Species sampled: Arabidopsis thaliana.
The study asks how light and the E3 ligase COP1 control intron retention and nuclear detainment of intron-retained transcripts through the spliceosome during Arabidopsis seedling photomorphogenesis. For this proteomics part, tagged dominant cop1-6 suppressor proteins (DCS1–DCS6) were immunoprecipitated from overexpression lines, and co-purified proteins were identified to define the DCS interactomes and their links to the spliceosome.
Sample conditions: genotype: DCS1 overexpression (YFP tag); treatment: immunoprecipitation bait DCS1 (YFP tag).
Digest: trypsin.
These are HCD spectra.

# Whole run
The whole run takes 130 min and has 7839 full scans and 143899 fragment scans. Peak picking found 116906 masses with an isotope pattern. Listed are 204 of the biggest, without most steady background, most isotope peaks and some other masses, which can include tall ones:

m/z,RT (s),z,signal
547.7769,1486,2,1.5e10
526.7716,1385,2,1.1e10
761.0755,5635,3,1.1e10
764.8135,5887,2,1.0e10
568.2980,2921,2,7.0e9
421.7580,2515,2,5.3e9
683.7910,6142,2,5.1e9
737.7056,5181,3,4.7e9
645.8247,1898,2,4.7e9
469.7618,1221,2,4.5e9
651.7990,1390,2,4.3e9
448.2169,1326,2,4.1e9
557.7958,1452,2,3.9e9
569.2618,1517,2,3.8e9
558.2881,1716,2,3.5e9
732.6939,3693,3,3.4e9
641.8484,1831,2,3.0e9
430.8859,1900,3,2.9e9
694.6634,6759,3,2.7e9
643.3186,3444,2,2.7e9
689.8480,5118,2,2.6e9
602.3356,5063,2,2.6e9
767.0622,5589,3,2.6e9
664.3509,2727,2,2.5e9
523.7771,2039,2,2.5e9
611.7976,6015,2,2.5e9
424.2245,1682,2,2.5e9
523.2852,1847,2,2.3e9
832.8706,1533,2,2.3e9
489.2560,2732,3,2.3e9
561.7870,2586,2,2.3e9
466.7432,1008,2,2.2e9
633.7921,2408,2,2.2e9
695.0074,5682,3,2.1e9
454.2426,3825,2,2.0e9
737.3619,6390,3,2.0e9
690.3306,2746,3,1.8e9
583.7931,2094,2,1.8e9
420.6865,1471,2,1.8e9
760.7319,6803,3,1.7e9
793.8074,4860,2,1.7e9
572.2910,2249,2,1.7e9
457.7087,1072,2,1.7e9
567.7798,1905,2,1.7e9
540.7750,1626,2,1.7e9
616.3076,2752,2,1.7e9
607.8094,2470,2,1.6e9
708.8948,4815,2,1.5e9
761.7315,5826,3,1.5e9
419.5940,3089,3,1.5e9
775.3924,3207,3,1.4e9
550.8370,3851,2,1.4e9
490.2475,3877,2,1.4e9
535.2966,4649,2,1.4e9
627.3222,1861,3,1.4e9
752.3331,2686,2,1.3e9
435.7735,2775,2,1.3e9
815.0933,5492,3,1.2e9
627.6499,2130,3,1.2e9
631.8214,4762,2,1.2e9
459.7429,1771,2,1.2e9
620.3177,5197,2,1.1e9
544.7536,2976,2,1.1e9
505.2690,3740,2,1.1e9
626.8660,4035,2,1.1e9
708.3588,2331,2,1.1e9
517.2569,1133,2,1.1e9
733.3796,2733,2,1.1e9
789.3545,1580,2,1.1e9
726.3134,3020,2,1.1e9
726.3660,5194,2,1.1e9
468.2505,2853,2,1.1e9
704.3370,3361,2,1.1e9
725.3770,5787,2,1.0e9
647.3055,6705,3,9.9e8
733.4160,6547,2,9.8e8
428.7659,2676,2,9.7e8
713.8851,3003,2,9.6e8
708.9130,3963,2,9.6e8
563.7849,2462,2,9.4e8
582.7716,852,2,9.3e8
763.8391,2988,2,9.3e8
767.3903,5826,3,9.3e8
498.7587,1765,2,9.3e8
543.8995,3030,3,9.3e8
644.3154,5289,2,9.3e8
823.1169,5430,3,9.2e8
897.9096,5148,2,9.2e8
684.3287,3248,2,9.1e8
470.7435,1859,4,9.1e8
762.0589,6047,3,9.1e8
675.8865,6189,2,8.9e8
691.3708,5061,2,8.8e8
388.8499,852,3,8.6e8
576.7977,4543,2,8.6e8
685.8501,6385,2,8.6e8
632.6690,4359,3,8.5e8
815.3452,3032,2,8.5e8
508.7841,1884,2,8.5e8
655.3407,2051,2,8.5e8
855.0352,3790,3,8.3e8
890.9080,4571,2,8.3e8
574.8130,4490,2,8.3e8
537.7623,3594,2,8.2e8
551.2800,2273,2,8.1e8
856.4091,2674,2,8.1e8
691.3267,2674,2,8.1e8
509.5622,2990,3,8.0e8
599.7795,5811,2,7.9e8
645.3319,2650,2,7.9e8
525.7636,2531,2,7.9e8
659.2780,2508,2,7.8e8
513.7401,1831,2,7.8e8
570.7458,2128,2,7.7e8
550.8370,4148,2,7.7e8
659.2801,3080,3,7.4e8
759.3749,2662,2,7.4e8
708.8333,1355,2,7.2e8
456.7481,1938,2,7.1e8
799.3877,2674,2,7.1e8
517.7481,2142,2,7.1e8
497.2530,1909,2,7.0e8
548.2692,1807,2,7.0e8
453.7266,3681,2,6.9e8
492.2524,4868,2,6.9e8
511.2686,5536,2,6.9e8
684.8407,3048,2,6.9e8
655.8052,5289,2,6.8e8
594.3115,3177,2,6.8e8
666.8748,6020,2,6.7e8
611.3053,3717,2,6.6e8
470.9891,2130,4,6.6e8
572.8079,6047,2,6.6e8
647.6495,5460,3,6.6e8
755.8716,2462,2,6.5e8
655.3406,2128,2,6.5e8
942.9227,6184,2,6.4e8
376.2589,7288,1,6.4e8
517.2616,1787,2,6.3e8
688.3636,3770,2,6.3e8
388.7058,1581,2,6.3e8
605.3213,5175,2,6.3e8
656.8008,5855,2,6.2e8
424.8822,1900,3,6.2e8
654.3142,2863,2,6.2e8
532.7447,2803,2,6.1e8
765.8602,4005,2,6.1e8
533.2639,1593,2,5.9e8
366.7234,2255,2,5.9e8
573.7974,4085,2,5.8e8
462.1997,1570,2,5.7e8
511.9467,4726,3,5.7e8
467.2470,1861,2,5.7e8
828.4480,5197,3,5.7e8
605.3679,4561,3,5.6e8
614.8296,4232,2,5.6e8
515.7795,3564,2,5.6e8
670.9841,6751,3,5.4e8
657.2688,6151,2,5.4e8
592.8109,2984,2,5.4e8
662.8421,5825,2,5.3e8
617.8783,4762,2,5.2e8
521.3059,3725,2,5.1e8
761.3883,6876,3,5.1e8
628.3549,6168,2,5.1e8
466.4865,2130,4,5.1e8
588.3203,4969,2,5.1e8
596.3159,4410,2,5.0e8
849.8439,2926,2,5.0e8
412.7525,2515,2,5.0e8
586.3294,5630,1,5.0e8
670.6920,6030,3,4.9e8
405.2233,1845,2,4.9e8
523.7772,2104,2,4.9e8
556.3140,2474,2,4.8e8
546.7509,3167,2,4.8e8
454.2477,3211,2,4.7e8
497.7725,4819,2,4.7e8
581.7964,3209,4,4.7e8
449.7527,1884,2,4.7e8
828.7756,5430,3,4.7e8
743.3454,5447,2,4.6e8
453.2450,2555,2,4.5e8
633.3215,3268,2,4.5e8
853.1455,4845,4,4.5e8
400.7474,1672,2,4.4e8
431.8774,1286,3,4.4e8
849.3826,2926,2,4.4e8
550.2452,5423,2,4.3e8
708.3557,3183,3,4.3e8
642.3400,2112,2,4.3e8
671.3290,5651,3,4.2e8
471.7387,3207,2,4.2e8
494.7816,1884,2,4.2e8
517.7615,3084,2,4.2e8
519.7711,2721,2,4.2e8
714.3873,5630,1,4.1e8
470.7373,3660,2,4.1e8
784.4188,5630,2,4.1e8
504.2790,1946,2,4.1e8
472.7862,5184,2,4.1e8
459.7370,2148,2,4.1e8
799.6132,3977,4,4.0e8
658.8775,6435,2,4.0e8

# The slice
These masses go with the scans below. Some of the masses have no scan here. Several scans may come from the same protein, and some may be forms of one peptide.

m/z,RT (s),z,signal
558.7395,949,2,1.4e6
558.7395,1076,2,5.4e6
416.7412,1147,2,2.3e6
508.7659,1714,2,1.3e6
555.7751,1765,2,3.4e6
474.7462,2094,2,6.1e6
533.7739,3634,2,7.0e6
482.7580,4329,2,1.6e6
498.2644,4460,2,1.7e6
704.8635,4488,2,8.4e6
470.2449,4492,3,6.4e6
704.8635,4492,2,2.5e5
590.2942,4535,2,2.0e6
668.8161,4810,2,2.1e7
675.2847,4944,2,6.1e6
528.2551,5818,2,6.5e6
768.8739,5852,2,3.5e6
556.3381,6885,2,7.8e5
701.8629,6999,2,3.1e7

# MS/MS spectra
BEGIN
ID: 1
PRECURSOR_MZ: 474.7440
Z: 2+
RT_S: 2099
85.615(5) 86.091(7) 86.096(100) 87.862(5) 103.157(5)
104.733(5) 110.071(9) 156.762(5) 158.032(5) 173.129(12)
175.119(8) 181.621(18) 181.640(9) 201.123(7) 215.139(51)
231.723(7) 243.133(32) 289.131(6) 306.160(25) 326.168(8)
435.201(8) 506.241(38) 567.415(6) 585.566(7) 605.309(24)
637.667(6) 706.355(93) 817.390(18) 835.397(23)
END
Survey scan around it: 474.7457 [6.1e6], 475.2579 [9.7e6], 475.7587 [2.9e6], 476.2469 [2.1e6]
Top hit: IETVAEMR
Assignment confidence: very high, 99%
Source protein: Thiamine biosynthetic bifunctional enzyme TH1, chloroplastic (TH1, Q5M731)
Assignments: L/I immonium 86.096 | internal TV-CO 173.129 | y1 175.119 | internal TV 201.123 | a2 215.139 | b2 243.133 | y2-NH3 289.131 | y2 306.160 | b3-H2O 326.168 | y3 435.201 | y4 506.241 | y5 605.309 | y6 706.355 | y7-H2O 817.390 | y7 835.397

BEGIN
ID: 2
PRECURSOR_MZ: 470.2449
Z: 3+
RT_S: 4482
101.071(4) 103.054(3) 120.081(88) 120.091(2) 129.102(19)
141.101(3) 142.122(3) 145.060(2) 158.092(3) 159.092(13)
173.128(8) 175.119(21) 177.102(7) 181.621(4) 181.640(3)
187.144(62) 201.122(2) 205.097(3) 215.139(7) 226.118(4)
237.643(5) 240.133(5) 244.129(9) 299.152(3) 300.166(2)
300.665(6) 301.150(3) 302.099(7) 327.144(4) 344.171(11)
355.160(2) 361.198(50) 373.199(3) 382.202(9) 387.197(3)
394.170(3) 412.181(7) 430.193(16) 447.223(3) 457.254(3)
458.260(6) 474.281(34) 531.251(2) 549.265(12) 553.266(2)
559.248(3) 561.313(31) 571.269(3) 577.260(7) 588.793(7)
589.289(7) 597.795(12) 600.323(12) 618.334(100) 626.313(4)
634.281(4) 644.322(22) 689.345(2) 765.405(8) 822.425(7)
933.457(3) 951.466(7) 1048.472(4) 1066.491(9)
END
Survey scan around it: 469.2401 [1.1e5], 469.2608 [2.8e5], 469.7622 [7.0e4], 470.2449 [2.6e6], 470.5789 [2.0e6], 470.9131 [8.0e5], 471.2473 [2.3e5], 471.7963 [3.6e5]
Top hit: TIKDEGFGSLWR
Assignment confidence: very high, 99%
Source protein: ADP,ATP carrier protein 1, mitochondrial (AAC1, P31167)
Assignments: F immonium 120.081 | internal GS 145.060 | y1-NH3 158.092 | W immonium 159.092 | internal SL-CO 173.128 | y1 175.119 | internal GF-CO 177.102 | a2 187.144 | internal SL 201.122 | internal GF 205.097 | b2 215.139 | y3++ 237.643 | internal KD 244.129 | y5-H2O++ 300.665 | internal DEG 302.099 | y2-NH3 344.171 | y2 361.198 | b7-H2O++ 387.197 | internal KDEG 430.193 | y3-NH3 457.254 | b4 458.260 | y3 474.281 | y4 561.313 | y10-H2O++ 588.793 | y10-NH3++ 589.289 | y10++ 597.795 | y5-H2O 600.323 | y5 618.334 | b6-H2O 626.313 | b6 644.322 | y6 765.405 | y7 822.425 | y8-H2O 933.457 | y8 951.466 | y9 1066.491

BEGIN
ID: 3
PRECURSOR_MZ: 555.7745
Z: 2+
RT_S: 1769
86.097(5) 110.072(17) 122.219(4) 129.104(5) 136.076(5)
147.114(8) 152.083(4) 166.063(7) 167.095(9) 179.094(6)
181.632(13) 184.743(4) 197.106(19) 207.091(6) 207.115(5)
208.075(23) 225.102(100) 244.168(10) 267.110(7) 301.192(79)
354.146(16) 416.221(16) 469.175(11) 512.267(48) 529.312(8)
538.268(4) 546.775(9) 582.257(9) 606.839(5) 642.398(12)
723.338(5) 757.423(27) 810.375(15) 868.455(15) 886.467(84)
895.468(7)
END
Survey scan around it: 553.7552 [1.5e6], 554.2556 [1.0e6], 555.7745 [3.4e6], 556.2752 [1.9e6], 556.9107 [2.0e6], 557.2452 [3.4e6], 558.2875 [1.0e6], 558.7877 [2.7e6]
Top hit: SHEDLLDGPK
Assignment confidence: very high, 99%
Source protein: Regulator of Vps4 activity in the MVB pathway protein (ISTL1, F4HUX0)
Assignments: L/I immonium 86.097 | H immonium 110.072 | y1-H2O 129.104 | y1 147.114 | a2 197.106 | b2-H2O 207.091 | b2 225.102 | y2 244.168 | y3 301.192 | b3 354.146 | y4 416.221 | b4 469.175 | y9++ 512.267 | y5 529.312 | precursor-H2O++ 546.775 | b5 582.257 | y6 642.398 | y7 757.423 | b7 810.375 | y8-H2O 868.455 | y8 886.467

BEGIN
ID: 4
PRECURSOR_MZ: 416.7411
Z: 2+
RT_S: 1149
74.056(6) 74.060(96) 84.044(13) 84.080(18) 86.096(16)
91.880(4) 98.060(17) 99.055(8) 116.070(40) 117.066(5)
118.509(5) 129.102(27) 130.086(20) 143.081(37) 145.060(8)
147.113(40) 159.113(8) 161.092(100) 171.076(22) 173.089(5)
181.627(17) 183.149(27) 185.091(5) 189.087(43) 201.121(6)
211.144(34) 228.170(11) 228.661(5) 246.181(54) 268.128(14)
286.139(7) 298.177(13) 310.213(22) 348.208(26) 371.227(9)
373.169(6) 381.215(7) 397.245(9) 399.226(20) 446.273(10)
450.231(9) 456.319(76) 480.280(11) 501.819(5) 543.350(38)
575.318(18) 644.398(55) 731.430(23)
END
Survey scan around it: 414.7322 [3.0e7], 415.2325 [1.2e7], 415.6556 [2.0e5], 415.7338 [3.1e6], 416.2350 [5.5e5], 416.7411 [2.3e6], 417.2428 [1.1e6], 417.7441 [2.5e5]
Top hit: TSTSPIVK
Assignment confidence: high, 95%
Assignments: a1 74.060 | K-NH3 immonium 84.080 | L/I immonium 86.096 | y1-H2O 129.102 | y1-NH3 130.086 | y1 147.113 | a2 161.092 | b2-H2O 171.076 | internal PI-CO 183.149 | internal SP 185.091 | b2 189.087 | internal PI 211.144 | y2-H2O 228.170 | y4++ 228.661 | y2 246.181 | internal TSP-H2O 268.128 | internal TSP 286.139 | internal SPI 298.177 | internal PIV 310.213 | internal STSP 373.169 | internal SPIV 397.245 | internal TSPI 399.226 | y4 456.319 | y5 543.350 | y6 644.398 | y7 731.430

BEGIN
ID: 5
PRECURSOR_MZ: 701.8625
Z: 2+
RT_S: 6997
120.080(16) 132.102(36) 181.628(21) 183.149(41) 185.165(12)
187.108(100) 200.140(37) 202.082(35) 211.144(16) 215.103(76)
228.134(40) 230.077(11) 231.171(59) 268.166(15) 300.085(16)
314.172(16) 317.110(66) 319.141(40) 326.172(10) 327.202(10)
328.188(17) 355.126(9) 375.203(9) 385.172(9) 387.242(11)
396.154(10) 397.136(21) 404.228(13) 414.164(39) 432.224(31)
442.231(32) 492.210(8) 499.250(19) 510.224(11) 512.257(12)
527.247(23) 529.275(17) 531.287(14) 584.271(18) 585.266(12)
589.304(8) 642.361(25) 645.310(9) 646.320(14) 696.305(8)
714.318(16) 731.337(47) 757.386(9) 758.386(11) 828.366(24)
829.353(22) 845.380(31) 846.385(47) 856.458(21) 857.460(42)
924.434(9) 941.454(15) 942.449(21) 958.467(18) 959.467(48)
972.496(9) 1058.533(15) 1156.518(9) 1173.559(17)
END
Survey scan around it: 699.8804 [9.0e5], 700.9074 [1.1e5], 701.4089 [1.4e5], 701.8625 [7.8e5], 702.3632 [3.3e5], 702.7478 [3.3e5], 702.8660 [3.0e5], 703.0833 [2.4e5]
Top hit: SNDPIGFNIVDVL
Assignment confidence: very high, 99%
Source protein: Photosystem I reaction center subunit V, chloroplastic (PSAG, Q9S7N7)
Assignments: F immonium 120.080 | y1 132.102 | b2 202.082 | y2 231.171 | internal PIG 268.166 | b3-NH3 300.085 | internal VDV 314.172 | b3 317.110 | internal GFN 319.141 | internal DPI 326.172 | internal NIV 327.202 | y3-H2O 328.188 | internal FNI 375.203 | b4-H2O 396.154 | b4-NH3 397.136 | b4 414.164 | internal IGFN 432.224 | internal NIVD 442.231 | a5 499.250 | b5-NH3 510.224 | b5 527.247 | internal PIGFN 529.275 | b6 584.271 | internal PIGFNI 642.361 | b7-NH3 714.318 | b7 731.337 | b8 845.380 | b9 958.467

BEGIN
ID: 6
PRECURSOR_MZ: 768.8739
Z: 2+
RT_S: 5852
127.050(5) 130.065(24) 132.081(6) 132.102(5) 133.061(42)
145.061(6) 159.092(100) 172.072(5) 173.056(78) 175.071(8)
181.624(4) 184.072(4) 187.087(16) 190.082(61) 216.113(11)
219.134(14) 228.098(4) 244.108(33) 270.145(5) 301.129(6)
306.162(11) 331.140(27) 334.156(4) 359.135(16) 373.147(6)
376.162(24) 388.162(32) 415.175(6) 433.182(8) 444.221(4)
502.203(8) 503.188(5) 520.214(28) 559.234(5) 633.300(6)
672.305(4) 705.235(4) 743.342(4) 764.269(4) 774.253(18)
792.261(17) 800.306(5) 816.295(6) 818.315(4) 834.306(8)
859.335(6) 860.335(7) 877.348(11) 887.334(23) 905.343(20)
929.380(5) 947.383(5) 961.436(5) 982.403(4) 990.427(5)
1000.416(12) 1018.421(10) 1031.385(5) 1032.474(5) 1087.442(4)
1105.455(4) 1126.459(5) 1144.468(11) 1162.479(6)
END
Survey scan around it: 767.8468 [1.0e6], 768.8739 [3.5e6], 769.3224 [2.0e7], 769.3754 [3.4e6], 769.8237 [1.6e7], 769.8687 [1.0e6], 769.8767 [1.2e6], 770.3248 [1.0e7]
Top hit: WFAGNLASGGAAGASSL
Assignment confidence: high, 85%
Source protein: ADP,ATP carrier protein 1, mitochondrial (AAC1, P31167) (or a close relative)
Assignments: y1 132.102 | W immonium 159.092 | y2 219.134 | y3 306.162 | b2 334.156 | b5-NH3 559.234 | b6-NH3 672.305 | b7-NH3 743.342 | b10 961.436 | b11 1032.474

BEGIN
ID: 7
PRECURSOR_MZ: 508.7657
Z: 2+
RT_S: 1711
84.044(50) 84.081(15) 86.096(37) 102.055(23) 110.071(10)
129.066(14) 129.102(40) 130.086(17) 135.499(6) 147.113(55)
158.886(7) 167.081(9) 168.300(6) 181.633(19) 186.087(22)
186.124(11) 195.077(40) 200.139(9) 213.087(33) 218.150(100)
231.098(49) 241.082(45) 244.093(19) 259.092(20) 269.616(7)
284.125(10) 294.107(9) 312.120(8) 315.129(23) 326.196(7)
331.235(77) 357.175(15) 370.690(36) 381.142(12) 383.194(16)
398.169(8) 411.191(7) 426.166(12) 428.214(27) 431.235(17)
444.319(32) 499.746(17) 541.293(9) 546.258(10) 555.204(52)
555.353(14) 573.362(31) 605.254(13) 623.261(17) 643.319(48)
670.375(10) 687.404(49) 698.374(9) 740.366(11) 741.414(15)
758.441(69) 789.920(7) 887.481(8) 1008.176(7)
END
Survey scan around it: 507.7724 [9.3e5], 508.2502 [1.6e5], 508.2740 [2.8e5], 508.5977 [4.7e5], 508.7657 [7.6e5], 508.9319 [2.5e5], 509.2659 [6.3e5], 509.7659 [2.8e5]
Top hit: EEANEIIAK
Assignment confidence: very high, 99%
Source protein: Large ribosomal subunit protein bL12 C-terminal domain-containing protein (At3g06040, A0A384L0Y5)
Assignments: E-H2O immonium 84.044 | K-NH3 immonium 84.081 | L/I immonium 86.096 | a1 102.055 | y1-H2O 129.102 | y1-NH3 130.086 | y1 147.113 | internal AN 186.087 | y2-H2O 200.139 | y2 218.150 | a2 231.098 | b2-H2O 241.082 | internal NE 244.093 | b2 259.092 | b3-H2O 312.120 | internal EAN 315.129 | y3 331.235 | internal NEI 357.175 | b4-H2O 426.166 | internal ANEI 428.214 | y4 444.319 | b5-H2O 555.204 | y5-H2O 555.353 | y5 573.362 | y6-NH3 670.375 | y6 687.404 | y7-NH3 741.414 | y7 758.441 | y8 887.481

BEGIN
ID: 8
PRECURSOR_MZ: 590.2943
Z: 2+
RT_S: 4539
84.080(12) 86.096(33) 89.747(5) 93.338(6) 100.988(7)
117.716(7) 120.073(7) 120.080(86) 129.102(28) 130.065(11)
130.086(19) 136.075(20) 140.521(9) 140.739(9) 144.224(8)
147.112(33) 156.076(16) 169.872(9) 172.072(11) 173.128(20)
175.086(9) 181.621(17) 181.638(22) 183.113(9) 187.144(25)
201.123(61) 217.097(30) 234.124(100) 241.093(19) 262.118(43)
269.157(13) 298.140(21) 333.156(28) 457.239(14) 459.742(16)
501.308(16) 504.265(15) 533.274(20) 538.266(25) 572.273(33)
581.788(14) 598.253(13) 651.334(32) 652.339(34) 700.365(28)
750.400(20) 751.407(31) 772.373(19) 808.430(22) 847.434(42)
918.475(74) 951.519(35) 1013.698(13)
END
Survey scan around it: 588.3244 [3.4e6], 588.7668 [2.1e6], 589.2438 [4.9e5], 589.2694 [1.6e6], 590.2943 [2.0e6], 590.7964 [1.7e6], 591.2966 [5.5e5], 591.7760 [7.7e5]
Top hit: NFAFKDYFK
Assignment confidence: very high, 99%
Source protein: ADP,ATP carrier protein 1, mitochondrial (AAC1, P31167) (or a close relative)
Assignments: K-NH3 immonium 84.080 | F immonium 120.080 | y1-H2O 129.102 | y1-NH3 130.086 | Y immonium 136.075 | y1 147.112 | a2 234.124 | b2 262.118 | b3 333.156 | y3 457.239 | y7++ 459.742 | y8++ 533.274 | y4 572.273 | precursor-NH3++ 581.788 | y5 700.365 | y6 847.434 | y7 918.475

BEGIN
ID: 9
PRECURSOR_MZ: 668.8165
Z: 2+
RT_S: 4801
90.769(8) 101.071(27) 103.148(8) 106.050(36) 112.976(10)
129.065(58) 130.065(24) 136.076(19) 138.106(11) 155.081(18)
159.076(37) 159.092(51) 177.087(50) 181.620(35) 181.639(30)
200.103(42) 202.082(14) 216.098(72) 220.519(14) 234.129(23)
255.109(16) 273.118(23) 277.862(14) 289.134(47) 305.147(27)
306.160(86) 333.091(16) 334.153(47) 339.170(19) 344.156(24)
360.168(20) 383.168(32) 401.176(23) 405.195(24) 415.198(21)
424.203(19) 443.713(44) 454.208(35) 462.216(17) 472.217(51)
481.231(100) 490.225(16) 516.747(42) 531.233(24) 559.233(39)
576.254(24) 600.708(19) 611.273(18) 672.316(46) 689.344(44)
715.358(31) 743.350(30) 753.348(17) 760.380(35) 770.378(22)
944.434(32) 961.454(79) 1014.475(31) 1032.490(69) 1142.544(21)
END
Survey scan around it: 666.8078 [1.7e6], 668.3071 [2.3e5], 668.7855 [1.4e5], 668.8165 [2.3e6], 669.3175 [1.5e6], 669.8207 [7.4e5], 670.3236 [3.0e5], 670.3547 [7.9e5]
Relative to scan 6, this peptide measures about 200.11 Da lighter. Shared peaks include scan 6's b2, b10 and b11. Moved by the same mass: that scan's y3 to 106.050 (y1 here).
Top hit: WFAGNLASGGAAGAS
Assignment confidence: very high, 99%
Source protein: ADP,ATP carrier protein 1, mitochondrial (AAC1, P31167) (or a close relative)
Assignments: internal AG-CO 101.071 | y1 106.050 | internal AG 129.065 | y2-H2O 159.076 | W immonium 159.092 | y2 177.087 | internal GAA 200.103 | internal SGG 202.082 | y3-H2O 216.098 | internal ASGG 273.118 | y4 305.147 | a2 306.160 | b2 334.153 | b3 405.195 | y6-H2O 415.198 | b4 462.216 | y7-H2O 472.217 | y7 490.225 | b5-NH3 559.233 | b5 576.254 | b6-NH3 672.316 | b6 689.344 | b7-NH3 743.350 | b7 760.380 | b10-NH3 944.434 | b10 961.454 | b11-H2O 1014.475 | b11 1032.490 | b13-H2O 1142.544

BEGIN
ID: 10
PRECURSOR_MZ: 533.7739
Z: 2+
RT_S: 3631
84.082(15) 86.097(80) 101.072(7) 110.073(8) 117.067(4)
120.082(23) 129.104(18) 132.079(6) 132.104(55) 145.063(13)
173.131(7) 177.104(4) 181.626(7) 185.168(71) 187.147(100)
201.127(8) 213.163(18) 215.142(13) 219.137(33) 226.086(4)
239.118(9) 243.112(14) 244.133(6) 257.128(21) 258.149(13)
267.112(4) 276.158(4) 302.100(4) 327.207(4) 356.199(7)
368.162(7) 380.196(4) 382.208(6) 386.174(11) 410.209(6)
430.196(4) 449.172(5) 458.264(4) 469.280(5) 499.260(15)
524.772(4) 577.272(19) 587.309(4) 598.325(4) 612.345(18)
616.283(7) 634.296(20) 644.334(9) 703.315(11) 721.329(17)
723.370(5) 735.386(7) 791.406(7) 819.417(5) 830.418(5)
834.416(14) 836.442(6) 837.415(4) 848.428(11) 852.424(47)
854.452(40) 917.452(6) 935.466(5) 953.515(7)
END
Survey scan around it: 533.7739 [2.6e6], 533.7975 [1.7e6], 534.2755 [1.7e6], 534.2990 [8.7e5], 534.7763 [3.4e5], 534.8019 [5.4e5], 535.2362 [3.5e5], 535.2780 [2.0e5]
Against scan 2, this peptide measures about 342.18 Da lighter. Shared peaks include scan 2's b2, b4 and b6. Shifted by that mass: scan 2's y3 to 132.104 (y1 here), y4 to 219.137 (y2 here), y5 to 276.158 (y3 here).
Top hit: TIKDEGFGSL
Assignment confidence: very high, 99%
Source protein: ADP,ATP carrier protein 1, mitochondrial (AAC1, P31167)
Assignments: K-NH3 immonium 84.082 | L/I immonium 86.097 | internal GS-CO 117.067 | F immonium 120.082 | y1 132.104 | internal GS 145.063 | a2 187.147 | y2-H2O 201.127 | b2 215.142 | y2 219.137 | internal KD 244.133 | y3-H2O 258.149 | y3 276.158 | internal DEG 302.100 | internal KDEG 430.196 | internal DEGF 449.172 | b4 458.264 | precursor-H2O++ 524.772 | b5 587.309 | b6 644.334 | b7 791.406 | b8-H2O 830.418 | y8-H2O 834.416 | b8 848.428 | y8 852.424 | b9-H2O 917.452 | b9 935.466

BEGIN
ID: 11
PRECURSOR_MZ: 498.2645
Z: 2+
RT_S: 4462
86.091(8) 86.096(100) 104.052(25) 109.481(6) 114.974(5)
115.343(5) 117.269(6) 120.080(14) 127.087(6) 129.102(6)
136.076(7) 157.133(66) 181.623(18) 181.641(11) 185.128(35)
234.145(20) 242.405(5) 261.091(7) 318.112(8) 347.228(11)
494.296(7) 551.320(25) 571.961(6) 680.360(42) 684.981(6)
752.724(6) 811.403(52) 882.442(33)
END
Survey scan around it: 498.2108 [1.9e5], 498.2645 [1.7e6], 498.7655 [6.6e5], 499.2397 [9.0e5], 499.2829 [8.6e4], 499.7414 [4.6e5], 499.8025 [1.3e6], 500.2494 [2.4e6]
Top hit: LAMEGFLSK
Assignment confidence: very high, 99%
Source protein: Probable 6-phosphogluconolactonase 5 (PGL5, Q8LEV7)
Assignments: L/I immonium 86.096 | M immonium 104.052 | F immonium 120.080 | y1-H2O 129.102 | a2 157.133 | b2 185.128 | y2 234.145 | internal ME 261.091 | internal MEG 318.112 | y3 347.228 | y4 494.296 | y5 551.320 | y6 680.360 | y7 811.403 | y8 882.442

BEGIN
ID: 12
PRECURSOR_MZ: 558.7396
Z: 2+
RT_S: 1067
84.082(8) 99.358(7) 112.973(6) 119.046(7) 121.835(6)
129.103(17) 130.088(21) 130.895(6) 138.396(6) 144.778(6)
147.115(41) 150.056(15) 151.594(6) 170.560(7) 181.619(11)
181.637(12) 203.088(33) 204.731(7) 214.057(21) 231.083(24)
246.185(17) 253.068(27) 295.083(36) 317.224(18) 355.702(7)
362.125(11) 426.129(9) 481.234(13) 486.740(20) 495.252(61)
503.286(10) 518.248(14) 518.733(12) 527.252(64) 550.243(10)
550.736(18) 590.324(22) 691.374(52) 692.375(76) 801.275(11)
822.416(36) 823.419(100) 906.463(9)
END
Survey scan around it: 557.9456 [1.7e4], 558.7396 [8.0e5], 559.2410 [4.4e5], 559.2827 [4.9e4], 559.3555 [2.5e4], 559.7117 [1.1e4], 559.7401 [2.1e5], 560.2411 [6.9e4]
Top hit: M[Oxidation]M[Oxidation]MTSGEAVK
Assignment confidence: very high, 99%
Source protein: ADP,ATP carrier protein 1, mitochondrial (AAC1, P31167) (or a close relative)
Assignments: K-NH3 immonium 84.082 | y1-H2O 129.103 | y1-NH3 130.088 | y1 147.115 | b2-CH4SO 231.083 | y2 246.185 | b2 295.083 | y3 317.224 | b3-CH4SO 362.125 | b3 426.129 | y5 503.286 | y6 590.324 | y7 691.374 | y8 822.416

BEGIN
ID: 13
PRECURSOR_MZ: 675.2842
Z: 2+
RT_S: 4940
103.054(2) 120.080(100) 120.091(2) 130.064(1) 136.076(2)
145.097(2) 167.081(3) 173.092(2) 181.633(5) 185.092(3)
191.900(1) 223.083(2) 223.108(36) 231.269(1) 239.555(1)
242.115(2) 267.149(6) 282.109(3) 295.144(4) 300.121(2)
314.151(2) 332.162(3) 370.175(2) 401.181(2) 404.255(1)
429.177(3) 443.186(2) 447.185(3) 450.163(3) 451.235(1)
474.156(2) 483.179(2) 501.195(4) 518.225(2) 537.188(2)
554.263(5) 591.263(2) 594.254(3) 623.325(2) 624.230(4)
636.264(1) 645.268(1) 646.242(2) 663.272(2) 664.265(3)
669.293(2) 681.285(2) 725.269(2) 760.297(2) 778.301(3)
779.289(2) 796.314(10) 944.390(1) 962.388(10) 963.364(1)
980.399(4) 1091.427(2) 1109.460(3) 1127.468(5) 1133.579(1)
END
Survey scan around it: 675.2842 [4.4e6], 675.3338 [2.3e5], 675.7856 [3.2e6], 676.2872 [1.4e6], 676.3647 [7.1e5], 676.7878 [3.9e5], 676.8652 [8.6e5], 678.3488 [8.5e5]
Top hit: ATSSNGYDPSFFG
Assignment confidence: very high, 99%
Source protein: Photosystem I reaction center subunit V, chloroplastic (PSAG, Q9S7N7)
Assignments: F immonium 120.080 | Y immonium 136.076 | a2 145.097 | internal PS-H2O 167.081 | b2 173.092 | internal PS 185.092 | y2 223.108 | b3-H2O 242.115 | internal FF-CO 267.149 | internal DPS-H2O 282.109 | internal FF 295.144 | internal DPS 300.121 | internal PSF-H2O 314.151 | internal PSF 332.162 | y3 370.175 | b5-H2O 443.186 | internal NGYD 450.163 | b6-NH3 501.195 | b6 518.225 | y5 554.263 | b7-H2O 663.272 | b7-NH3 664.265 | y6 669.293 | b7 681.285 | b8-H2O 778.301 | b8-NH3 779.289 | b8 796.314 | b10-H2O 962.388 | b10-NH3 963.364 | b10 980.399 | b11-H2O 1109.460 | b11 1127.468

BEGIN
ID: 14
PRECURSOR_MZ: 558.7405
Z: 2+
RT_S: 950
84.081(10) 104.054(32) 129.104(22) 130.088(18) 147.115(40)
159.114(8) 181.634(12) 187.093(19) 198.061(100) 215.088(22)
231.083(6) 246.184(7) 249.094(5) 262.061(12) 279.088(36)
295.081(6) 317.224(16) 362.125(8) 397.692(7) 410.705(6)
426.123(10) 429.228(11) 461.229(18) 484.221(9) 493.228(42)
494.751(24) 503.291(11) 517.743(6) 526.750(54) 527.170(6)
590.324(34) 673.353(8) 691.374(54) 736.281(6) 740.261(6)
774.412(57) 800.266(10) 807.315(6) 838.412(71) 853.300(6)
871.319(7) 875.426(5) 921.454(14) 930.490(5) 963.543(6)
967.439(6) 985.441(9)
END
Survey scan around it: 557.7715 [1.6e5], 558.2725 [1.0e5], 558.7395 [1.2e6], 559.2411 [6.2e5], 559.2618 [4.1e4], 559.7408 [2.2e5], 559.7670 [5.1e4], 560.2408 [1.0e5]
Same precursor as scan 12, but 2 min earlier. A modification may sit on another residue here, which would move the fragments between the two sites. Recurring here: that scan's b3, y1, y2, y3, y5, y6 and y7.
Top hit: MM[Oxidation]M[Oxidation]TSGEAVK
Assignment confidence: very high, 98%
Source protein: ADP,ATP carrier protein 1, mitochondrial (AAC1, P31167) (or a close relative)
Assignments: K-NH3 immonium 84.081 | M immonium 104.054 | y1-H2O 129.104 | y1-NH3 130.088 | y1 147.115 | b2-CH4SO 215.088 | internal M[Oxidation]T-H2O 231.083 | y2 246.184 | internal M[Oxidation]T 249.094 | b2 279.088 | internal M[Oxidation]M[Oxidation] 295.081 | y3 317.224 | b3-CH4SO 362.125 | y8-H2O++ 410.705 | b3 426.123 | y9-CH4SO++ 461.229 | y9-H2O++ 484.221 | y9++ 493.228 | y5 503.291 | precursor-CH4SO++ 526.750 | b4 527.170 | y6 590.324 | y7-H2O 673.353 | y7 691.374 | b7-CH4SO 736.281 | y8-CH4SO 774.412 | b7 800.266 | b8-CH4SO 807.315 | y8 838.412 | b8-H2O 853.300 | b8 871.319 | y9-CH4SO 921.454 | y9-H2O 967.439 | y9 985.441

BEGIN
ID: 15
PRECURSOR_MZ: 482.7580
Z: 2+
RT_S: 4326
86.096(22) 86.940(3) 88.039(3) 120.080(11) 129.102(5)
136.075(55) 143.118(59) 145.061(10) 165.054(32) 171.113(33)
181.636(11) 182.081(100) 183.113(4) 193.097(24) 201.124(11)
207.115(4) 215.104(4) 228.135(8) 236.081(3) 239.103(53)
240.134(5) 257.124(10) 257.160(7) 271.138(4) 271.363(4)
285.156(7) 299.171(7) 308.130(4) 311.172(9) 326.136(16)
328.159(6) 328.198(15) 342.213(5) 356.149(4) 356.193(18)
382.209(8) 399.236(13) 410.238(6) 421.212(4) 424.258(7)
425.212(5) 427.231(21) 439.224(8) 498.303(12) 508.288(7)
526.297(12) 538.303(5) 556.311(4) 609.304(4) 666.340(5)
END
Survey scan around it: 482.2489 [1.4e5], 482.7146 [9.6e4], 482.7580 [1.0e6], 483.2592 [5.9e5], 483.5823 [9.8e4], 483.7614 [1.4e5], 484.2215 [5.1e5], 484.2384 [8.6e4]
Top hit: AVAGAGVLSGY
Assignment confidence: very high, 99%
Source protein: ADP,ATP carrier protein 1, mitochondrial (AAC1, P31167)
Assignments: L/I immonium 86.096 | Y immonium 136.075 | a2 143.118 | internal SG 145.061 | b2 171.113 | y1 182.081 | internal LS-H2O 183.113 | internal LS 201.124 | internal VAG 228.135 | y2 239.103 | internal AGAG 257.124 | internal GAGV 285.156 | b4 299.171 | y3 326.136 | a6 399.236 | y4-H2O 421.212 | b6 427.231 | y4 439.224 | a7 498.303 | b7-H2O 508.288 | b7 526.297 | y7 666.340

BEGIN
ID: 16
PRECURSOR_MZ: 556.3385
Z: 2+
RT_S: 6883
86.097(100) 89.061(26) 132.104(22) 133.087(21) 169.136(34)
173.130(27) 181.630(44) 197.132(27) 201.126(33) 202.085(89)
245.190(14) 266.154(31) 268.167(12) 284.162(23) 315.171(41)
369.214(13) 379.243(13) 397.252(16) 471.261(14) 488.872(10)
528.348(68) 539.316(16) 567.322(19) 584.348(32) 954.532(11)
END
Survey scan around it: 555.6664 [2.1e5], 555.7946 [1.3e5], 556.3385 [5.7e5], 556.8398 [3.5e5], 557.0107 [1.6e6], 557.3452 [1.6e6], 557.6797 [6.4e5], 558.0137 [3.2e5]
Top hit: SNIVGLPVSLL
Assignment confidence: very high, 99%
Source protein: Bifunctional protein FolD 2 (FOLD2, Q9LHH7)
Assignments: L/I immonium 86.097 | y1 132.104 | internal PV-CO 169.136 | internal SL-CO 173.130 | internal PV 197.132 | internal SL 201.126 | b2 202.085 | y2 245.190 | internal PVS-H2O 266.154 | internal PVS 284.162 | b3 315.171 | internal LPVS 397.252 | b5 471.261 | y5 528.348 | b6-NH3 567.322 | b6 584.348

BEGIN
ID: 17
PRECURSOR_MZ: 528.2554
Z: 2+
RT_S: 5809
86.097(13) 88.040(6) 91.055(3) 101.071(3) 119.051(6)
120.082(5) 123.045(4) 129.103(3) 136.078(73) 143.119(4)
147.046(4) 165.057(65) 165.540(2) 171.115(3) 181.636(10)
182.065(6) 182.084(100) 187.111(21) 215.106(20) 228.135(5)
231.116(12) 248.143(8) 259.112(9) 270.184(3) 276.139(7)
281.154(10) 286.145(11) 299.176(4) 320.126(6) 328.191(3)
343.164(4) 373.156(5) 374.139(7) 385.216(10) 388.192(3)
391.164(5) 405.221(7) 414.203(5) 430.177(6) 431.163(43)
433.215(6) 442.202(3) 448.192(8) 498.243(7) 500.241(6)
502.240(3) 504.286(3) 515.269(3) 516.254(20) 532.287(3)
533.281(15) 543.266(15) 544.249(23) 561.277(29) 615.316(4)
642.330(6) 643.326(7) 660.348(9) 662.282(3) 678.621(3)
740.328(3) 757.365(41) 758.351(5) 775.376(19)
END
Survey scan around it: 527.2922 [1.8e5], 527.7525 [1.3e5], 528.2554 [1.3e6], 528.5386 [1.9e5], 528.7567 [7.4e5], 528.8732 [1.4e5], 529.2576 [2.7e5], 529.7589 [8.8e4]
Top hit: QFDGLVDVY
Assignment confidence: very high, 99%
Source protein: ADP,ATP carrier protein 1, mitochondrial (AAC1, P31167)
Assignments: L/I immonium 86.097 | D immonium 88.040 | a1 101.071 | F immonium 120.082 | Y immonium 136.078 | internal GL-CO 143.119 | internal GL 171.115 | y1 182.084 | internal VD-CO 187.111 | internal VD 215.106 | a2 248.143 | b2-NH3 259.112 | internal GLV 270.184 | b2 276.139 | y2 281.154 | internal DGL 286.145 | internal LVD 328.191 | b3-H2O 373.156 | b3-NH3 374.139 | internal DGLV 385.216 | b3 391.164 | b4-H2O 430.177 | b4-NH3 431.163 | internal FDGL 433.215 | b4 448.192 | a5 533.281 | b5-H2O 543.266 | b5-NH3 544.249 | b5 561.277 | b6-H2O 642.330 | b6-NH3 643.326 | b6 660.348 | b7-H2O 757.365 | b7-NH3 758.351 | b7 775.376

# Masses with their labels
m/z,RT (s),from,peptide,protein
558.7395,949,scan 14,MM[Oxidation]M[Oxidation]TSGEAVK,AAC1 (or a close relative)
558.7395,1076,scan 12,M[Oxidation]M[Oxidation]MTSGEAVK,AAC1 (or a close relative)
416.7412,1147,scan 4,TSTSPIVK,-
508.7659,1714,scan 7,EEANEIIAK,Large ribosomal subunit protein bL12 C-terminal domain-containing protein (A0A384L0Y5)
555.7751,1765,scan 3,SHEDLLDGPK,ISTL1
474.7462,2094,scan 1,IETVAEMR,TH1
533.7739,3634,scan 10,TIKDEGFGSL,AAC1
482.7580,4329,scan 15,AVAGAGVLSGY,AAC1
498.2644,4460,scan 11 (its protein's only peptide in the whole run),LAMEGFLSK,PGL5 (rests on one peptide)
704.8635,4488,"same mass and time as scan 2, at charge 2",TIKDEGFGSLWR,AAC1
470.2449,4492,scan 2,TIKDEGFGSLWR,AAC1
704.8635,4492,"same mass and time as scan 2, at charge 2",TIKDEGFGSLWR,AAC1
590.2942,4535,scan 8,NFAFKDYFK,AAC1 (or a close relative)
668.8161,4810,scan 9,WFAGNLASGGAAGAS,AAC1 (or a close relative)
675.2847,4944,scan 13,ATSSNGYDPSFFG,PSAG
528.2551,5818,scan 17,QFDGLVDVY,AAC1
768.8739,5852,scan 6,WFAGNLASGGAAGASSL,AAC1 (or a close relative)
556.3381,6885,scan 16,SNIVGLPVSLL,FOLD2
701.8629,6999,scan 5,SNDPIGFNIVDVL,PSAG

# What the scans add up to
- Scans 2, 6, 8, 9, 10, 12, 14, 15 and 17: 8 peptides of ADP,ATP carrier protein 1, mitochondrial (AAC1, P31167). These scans cover residues 134-145, 161-169, 184-200, 228-236, 314-323 and 354-364 of its 381 residues. 4 of the peptides could also come from a close relative.
- Scans 5 and 13: 2 peptides of Photosystem I reaction center subunit V, chloroplastic (PSAG, Q9S7N7). These scans cover residues 121-133 and 148-160 of its 160 residues.